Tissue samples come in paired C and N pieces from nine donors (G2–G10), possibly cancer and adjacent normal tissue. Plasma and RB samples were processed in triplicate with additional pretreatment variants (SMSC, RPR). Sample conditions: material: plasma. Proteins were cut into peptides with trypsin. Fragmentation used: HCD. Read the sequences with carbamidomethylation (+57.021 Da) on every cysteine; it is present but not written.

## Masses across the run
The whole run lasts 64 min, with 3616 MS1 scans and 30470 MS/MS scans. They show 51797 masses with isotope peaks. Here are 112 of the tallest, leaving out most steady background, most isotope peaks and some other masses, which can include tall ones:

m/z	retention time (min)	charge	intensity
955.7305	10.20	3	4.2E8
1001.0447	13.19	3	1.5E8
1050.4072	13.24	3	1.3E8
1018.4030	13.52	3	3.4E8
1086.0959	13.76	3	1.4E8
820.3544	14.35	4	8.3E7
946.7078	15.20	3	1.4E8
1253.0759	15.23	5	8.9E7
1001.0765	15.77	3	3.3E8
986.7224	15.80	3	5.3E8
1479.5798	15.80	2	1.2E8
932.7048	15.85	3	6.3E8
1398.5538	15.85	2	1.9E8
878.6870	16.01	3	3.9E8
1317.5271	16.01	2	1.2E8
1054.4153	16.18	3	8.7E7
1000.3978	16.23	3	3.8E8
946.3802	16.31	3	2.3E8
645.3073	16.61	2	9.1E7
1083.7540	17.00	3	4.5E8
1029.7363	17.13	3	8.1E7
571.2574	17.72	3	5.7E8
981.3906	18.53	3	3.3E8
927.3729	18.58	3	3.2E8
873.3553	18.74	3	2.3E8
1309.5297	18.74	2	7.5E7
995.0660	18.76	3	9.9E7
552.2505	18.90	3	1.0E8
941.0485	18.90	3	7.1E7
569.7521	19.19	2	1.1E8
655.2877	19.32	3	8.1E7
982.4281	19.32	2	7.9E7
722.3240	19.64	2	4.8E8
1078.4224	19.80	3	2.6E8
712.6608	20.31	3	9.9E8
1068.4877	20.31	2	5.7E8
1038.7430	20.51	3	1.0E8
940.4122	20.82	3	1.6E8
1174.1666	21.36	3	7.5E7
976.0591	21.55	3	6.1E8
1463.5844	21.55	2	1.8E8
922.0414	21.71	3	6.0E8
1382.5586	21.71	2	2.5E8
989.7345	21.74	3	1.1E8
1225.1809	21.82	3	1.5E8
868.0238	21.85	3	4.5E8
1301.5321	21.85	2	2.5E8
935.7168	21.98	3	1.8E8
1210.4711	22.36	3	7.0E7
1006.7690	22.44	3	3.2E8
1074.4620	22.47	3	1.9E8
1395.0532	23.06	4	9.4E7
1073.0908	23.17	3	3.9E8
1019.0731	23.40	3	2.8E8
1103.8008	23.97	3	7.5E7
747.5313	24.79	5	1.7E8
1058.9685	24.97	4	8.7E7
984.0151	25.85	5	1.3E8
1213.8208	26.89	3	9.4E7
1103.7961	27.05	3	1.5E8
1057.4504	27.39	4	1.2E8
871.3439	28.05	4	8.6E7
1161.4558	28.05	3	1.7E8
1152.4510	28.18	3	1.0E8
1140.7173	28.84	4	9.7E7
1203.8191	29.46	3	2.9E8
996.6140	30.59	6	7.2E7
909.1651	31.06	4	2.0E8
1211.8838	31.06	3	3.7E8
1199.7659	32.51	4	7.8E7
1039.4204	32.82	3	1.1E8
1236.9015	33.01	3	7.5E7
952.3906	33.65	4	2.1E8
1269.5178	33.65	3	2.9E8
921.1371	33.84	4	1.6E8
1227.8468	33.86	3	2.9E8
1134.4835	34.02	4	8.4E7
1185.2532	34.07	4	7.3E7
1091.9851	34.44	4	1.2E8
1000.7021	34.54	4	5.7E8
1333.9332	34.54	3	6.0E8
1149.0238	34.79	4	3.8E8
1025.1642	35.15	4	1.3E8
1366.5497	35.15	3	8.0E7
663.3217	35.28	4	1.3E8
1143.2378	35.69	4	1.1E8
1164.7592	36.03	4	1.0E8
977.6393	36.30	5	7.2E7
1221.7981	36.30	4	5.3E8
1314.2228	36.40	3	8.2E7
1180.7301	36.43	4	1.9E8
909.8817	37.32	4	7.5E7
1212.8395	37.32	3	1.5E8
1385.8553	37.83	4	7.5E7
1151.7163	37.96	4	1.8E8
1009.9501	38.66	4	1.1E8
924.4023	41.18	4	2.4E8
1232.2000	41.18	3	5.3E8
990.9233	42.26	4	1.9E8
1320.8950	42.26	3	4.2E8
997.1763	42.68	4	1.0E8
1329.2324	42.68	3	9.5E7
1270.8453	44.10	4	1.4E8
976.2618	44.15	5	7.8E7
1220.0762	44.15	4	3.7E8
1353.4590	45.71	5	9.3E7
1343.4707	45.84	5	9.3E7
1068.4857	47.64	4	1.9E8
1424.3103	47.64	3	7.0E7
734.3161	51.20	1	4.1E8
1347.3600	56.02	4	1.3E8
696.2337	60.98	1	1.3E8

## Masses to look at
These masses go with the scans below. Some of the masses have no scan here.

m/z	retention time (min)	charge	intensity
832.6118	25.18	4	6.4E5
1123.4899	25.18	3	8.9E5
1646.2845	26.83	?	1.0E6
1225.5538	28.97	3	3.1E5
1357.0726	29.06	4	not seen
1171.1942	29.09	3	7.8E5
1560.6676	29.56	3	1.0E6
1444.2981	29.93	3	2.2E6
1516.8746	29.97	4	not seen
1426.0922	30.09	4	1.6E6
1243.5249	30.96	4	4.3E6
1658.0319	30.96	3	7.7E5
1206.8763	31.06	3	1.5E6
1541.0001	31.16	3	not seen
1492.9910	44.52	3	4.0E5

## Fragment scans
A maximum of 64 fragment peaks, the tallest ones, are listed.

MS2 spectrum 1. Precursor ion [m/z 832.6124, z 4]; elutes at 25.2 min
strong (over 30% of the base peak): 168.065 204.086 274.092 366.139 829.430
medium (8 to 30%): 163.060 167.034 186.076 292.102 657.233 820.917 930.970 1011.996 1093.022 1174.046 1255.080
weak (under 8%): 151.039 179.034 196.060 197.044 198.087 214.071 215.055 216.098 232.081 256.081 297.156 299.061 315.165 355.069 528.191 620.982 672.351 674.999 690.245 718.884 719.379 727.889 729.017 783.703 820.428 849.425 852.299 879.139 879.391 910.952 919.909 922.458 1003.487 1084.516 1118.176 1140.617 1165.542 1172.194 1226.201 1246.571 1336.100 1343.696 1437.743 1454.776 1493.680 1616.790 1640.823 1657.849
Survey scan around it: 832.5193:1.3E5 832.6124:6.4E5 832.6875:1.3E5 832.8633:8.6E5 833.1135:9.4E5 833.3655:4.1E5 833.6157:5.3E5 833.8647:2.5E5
ID: unassigned

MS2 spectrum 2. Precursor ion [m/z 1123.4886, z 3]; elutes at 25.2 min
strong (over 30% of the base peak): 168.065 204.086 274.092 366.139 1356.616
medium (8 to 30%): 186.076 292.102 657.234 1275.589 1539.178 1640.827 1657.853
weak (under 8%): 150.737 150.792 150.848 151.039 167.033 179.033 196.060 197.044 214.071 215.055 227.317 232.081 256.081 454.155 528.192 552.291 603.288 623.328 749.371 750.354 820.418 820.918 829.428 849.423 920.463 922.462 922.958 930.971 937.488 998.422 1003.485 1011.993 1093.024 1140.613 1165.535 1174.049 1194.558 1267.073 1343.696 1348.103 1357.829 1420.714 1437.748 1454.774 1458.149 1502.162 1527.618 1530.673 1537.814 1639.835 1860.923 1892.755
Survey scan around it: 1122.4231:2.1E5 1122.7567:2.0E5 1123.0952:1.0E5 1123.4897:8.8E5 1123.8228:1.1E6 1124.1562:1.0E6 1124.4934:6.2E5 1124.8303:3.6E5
ID: none found

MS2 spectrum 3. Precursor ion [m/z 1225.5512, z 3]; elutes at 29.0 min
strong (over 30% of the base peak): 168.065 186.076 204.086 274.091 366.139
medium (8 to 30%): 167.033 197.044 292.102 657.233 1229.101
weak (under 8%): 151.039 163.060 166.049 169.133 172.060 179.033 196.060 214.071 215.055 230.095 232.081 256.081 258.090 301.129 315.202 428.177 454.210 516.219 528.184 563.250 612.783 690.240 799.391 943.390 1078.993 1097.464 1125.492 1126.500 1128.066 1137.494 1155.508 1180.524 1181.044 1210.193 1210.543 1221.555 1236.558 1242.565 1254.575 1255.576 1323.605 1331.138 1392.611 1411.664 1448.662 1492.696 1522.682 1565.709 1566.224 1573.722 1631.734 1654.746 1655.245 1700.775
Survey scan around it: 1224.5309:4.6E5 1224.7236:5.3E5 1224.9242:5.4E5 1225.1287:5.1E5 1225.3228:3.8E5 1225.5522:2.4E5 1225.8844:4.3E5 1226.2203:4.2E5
ID: not identified

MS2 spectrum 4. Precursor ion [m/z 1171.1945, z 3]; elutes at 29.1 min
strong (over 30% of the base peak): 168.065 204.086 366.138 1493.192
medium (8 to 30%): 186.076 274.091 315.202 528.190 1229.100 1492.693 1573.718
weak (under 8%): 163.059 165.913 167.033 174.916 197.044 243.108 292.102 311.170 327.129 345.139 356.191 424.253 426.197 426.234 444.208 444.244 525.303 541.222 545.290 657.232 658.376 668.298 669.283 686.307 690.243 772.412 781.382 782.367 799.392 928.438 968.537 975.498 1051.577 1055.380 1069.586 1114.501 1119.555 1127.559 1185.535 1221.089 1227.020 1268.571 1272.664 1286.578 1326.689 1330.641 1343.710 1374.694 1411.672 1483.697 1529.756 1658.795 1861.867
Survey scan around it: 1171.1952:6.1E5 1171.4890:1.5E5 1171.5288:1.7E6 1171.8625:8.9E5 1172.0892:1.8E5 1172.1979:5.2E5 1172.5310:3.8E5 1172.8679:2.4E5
ID: ADGTVNQIEGEATPVNLTEPAK, glycosylated (about 1257 Da of glycan, composition uncertain), probability 90%
Peak assignments: 168.07 (ox HexNAc-2H2O), 186.08 (ox HexNAc-H2O), 204.09 (ox HexNAc), 243.11 (int NQ), 311.17 (int PVN), 315.20 (y3), 327.13 (b4-H2O), 345.14 (b4), 356.19 (int NQI), 366.14 (ox HexHexNAc), 424.25 (int PVNL), 426.20 (b5-H2O), 426.23 (y4-H2O), 444.21 (b5), 444.24 (y4), 525.30 (int PVNLT), 528.19 (ox Hex2HexNAc), 541.22 (b6-NH3), 545.29 (y5), 658.38 (y6), 668.30 (b7-H2O), 669.28 (b7-NH3), 686.31 (b7), 772.41 (y7), 781.38 (b8-H2O), 782.37 (b8-NH3), 799.39 (b8), 928.44 (b9), 968.54 (y9), 1051.58 (y10-H2O), 1069.59 (y10), 1114.50 (b11), 1127.56 (Y0++), 1185.54 (b12), 1229.10 (Y1++), 1268.57 (b13-H2O), 1286.58 (b13), 1326.69 (y13), 1330.64 (Y2++), 1411.67 (Y3++), 1492.69 (Y4++), 1493.19 (Y4++ iso1), 1573.72 (Y5++)

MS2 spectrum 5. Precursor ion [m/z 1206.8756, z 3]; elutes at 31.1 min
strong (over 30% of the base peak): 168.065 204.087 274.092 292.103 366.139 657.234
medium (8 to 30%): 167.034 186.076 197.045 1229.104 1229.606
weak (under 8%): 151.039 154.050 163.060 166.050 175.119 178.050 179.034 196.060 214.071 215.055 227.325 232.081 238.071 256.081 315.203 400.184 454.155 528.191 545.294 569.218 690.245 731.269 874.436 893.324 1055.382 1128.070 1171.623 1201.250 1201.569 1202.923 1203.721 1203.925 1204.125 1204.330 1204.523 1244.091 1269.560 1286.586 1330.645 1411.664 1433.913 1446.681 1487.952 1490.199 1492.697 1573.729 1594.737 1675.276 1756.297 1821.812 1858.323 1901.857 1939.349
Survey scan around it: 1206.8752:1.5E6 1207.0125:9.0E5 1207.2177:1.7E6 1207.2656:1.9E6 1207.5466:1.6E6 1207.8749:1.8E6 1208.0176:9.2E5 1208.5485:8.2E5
ID: unidentified

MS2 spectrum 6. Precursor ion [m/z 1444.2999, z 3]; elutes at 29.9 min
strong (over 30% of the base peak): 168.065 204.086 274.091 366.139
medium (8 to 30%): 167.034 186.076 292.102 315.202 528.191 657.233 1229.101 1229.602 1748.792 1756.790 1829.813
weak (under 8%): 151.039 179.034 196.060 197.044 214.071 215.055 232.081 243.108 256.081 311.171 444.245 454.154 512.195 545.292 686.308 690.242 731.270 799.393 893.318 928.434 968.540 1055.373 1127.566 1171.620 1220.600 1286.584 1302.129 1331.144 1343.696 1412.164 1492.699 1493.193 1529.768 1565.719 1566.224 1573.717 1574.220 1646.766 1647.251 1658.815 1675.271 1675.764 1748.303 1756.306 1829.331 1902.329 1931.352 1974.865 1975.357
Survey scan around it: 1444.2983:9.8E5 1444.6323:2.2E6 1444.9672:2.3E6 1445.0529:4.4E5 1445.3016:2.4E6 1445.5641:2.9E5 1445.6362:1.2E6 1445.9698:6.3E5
ID: ADGTVNQIEGEATPVNLTEPAK with an N-glycan of about 2077 Da, composition not settled, probability 90%
Peak assignments: 168.07 (ox HexNAc-2H2O), 186.08 (ox HexNAc-H2O), 204.09 (ox HexNAc), 243.11 (int NQ), 311.17 (int PVN), 315.20 (y3), 366.14 (ox HexHexNAc), 444.25 (y4), 512.20 (ox HexHexNAcFuc), 528.19 (ox Hex2HexNAc), 545.29 (y5), 686.31 (b7), 799.39 (b8), 928.43 (b9), 968.54 (y9), 1127.57 (Y0++), 1229.10 (Y1++), 1229.60 (Y1++ iso1), 1286.58 (b13), 1302.13 (Y1+Fuc++), 1492.70 (Y4++), 1493.19 (Y4++ iso1), 1573.72 (Y5++), 1574.22 (Y5++ iso1)

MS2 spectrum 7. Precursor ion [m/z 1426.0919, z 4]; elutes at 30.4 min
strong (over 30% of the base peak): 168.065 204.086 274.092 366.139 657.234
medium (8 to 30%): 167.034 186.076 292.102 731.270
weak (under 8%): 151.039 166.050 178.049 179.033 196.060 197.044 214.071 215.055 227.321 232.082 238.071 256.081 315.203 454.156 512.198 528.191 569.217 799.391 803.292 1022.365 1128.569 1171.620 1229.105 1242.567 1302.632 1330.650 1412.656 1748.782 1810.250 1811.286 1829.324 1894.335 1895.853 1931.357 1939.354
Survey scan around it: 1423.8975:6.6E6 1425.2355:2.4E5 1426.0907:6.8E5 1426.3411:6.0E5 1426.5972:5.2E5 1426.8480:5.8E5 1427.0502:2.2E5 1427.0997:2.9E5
ID: no reliable match

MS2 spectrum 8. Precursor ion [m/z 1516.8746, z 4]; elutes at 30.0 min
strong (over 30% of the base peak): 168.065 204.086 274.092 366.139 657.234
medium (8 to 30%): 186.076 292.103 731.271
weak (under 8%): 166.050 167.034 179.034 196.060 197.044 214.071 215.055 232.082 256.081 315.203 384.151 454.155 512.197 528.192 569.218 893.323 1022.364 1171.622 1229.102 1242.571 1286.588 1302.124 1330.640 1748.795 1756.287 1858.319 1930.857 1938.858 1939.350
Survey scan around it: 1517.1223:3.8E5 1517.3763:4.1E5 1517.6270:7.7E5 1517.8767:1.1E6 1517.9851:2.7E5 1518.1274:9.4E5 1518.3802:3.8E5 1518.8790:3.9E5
ID: unknown

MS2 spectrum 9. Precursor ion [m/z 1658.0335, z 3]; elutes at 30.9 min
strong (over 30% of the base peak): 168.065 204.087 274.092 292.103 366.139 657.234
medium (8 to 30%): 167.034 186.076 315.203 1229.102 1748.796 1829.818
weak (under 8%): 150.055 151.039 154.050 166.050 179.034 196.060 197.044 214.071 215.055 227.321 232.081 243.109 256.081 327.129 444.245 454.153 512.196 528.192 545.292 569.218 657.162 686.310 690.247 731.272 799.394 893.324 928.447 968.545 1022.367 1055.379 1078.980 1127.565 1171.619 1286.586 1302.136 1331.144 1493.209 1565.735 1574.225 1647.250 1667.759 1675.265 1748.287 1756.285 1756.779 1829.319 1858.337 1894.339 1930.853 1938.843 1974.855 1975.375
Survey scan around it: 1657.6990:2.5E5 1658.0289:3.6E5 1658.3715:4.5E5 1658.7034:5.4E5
ID: ADGTVNQIEGEATPVN[+2715.9626]LTEPAK picked at isotope +2, probability 90%
Peak assignments: 168.07 (ox HexNAc-2H2O), 186.08 (ox HexNAc-H2O), 204.09 (ox HexNAc), 243.11 (int NQ), 274.09 (ox NeuAc-H2O), 292.10 (ox NeuAc), 315.20 (y3), 327.13 (b4-H2O), 366.14 (ox HexHexNAc), 444.25 (y4), 512.20 (ox HexHexNAcFuc), 528.19 (ox Hex2HexNAc), 545.29 (y5), 657.23 (ox HexHexNAcNeuAc), 686.31 (b7), 799.39 (b8), 968.55 (y9), 1127.57 (Y0++), 1229.10 (Y1++), 1286.59 (b13), 1302.14 (Y1+Fuc++)

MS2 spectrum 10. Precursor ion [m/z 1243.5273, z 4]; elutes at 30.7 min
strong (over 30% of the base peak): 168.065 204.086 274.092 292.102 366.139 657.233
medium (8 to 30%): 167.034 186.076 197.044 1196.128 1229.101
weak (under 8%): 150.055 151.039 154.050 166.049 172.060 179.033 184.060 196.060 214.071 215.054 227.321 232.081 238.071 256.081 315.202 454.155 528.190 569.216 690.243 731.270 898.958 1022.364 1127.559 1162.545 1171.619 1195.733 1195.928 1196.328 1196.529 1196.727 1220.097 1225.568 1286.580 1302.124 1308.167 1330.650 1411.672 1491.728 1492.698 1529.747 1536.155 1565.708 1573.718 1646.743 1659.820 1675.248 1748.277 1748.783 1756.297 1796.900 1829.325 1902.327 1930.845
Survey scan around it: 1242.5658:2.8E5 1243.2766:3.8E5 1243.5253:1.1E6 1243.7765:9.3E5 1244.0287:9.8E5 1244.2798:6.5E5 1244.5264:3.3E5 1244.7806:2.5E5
ID: unknown

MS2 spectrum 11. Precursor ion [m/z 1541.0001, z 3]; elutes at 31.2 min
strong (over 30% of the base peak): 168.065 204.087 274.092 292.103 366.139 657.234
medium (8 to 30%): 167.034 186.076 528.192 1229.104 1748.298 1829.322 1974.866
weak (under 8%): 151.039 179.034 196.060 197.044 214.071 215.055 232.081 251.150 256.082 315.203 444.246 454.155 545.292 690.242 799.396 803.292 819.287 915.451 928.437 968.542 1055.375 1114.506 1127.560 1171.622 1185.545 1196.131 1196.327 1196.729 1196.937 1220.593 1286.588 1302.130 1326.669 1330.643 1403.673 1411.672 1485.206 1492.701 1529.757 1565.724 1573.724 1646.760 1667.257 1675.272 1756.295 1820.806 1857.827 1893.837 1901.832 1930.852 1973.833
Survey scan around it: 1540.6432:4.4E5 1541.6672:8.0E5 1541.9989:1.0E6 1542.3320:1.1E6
ID: ADGTVNQIEGEATPVNLTEPAK with an N-glycan of about 2367 Da, composition not settled, probability 90%
Peak assignments: 168.07 (ox HexNAc-2H2O), 186.08 (ox HexNAc-H2O), 204.09 (ox HexNAc), 274.09 (ox NeuAc-H2O), 292.10 (ox NeuAc), 315.20 (y3), 366.14 (ox HexHexNAc), 444.25 (y4), 528.19 (ox Hex2HexNAc), 545.29 (y5), 657.23 (ox HexHexNAcNeuAc), 799.40 (b8), 928.44 (b9), 968.54 (y9), 1114.51 (b11), 1127.56 (Y0++), 1185.55 (b12), 1229.10 (Y1++), 1286.59 (b13), 1330.64 (Y2++), 1411.67 (Y3++), 1492.70 (Y4++), 1573.72 (Y5++)

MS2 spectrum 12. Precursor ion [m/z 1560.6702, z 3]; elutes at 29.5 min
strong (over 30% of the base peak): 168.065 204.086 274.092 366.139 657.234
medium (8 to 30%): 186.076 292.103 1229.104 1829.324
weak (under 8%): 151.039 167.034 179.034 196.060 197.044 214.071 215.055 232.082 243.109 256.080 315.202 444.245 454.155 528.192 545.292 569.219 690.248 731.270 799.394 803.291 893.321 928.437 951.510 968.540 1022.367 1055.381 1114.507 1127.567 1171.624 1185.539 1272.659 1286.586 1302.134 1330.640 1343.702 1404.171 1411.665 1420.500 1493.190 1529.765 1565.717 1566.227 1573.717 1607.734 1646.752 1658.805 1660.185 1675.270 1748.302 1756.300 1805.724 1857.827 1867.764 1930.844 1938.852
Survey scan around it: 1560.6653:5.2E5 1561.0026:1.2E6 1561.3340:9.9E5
ID: ADGTVNQIEGEATPVN[+2424.8671]LTEPAK picked at isotope +1, probability 90%
Peak assignments: 168.07 (ox HexNAc-2H2O), 186.08 (ox HexNAc-H2O), 204.09 (ox HexNAc), 243.11 (int NQ), 274.09 (ox NeuAc-H2O), 292.10 (ox NeuAc), 315.20 (y3), 366.14 (ox HexHexNAc), 444.25 (y4), 528.19 (ox Hex2HexNAc), 545.29 (y5), 657.23 (ox HexHexNAcNeuAc), 799.39 (b8), 928.44 (b9), 951.51 (y9-NH3), 968.54 (y9), 1114.51 (b11), 1127.57 (Y0++), 1185.54 (b12), 1229.10 (Y1++), 1286.59 (b13), 1302.13 (Y1+Fuc++), 1330.64 (Y2++), 1411.67 (Y3++), 1573.72 (Y5++)

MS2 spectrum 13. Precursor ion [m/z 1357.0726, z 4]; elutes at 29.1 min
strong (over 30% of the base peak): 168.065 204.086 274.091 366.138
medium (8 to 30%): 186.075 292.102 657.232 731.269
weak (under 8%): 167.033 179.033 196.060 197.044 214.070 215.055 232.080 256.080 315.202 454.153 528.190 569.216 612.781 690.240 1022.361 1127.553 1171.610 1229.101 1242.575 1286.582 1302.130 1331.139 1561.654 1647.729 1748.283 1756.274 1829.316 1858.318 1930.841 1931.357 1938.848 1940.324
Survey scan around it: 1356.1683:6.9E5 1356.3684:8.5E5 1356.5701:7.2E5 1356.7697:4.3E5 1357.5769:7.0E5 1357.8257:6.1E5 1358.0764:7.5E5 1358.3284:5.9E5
ID: not identified

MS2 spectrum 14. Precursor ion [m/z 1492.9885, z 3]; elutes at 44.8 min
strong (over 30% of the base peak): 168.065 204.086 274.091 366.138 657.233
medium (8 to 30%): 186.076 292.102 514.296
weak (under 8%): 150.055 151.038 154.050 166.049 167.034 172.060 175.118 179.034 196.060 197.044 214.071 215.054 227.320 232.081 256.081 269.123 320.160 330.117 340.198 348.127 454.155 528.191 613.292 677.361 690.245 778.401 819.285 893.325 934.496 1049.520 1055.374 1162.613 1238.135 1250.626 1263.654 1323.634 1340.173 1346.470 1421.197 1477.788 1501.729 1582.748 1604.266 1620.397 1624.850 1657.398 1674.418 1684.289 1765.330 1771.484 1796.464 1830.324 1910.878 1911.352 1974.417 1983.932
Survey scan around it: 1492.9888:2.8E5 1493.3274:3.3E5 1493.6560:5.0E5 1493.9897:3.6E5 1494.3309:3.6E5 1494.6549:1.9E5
ID: TAFITN[+2204.7724]FTLTIDGVTYPGNVK, probability 90%
Peak assignments: 168.07 (ox HexNAc-2H2O), 186.08 (ox HexNAc-H2O), 204.09 (ox HexNAc), 269.12 (int PGN), 274.09 (ox NeuAc-H2O), 292.10 (ox NeuAc), 320.16 (b3), 366.14 (ox HexHexNAc), 514.30 (y5), 528.19 (ox Hex2HexNAc), 657.23 (ox HexHexNAcNeuAc), 677.36 (y6), 778.40 (y7), 934.50 (y9), 1049.52 (y10), 1162.61 (y11), 1238.14 (Y1++), 1263.65 (y12), 1477.79 (y14), 1501.73 (Y4++), 1582.75 (Y5++), 1624.85 (y15)

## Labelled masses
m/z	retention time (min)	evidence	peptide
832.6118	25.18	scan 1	unknown
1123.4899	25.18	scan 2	unknown
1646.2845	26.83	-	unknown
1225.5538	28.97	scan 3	unknown
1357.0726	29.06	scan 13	unknown
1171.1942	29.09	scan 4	ADGTVNQIEGEATPVNLTEPAK carrying about 1257 Da of N-glycan of unsettled composition
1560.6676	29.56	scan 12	ADGTVNQIEGEATPVN[+2424.8671]LTEPAK picked at isotope +1
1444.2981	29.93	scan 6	ADGTVNQIEGEATPVNLTEPAK carrying about 2077 Da of N-glycan of unsettled composition
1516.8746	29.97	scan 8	unknown
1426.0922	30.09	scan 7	unknown
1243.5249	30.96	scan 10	unknown
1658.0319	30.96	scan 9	ADGTVNQIEGEATPVN[+2715.9626]LTEPAK picked at isotope +2
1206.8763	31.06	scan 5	unknown
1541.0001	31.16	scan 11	ADGTVNQIEGEATPVNLTEPAK plus an N-glycan near 2367 Da; its composition is open
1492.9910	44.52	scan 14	TAFITN[+2204.7724]FTLTIDGVTYPGNVK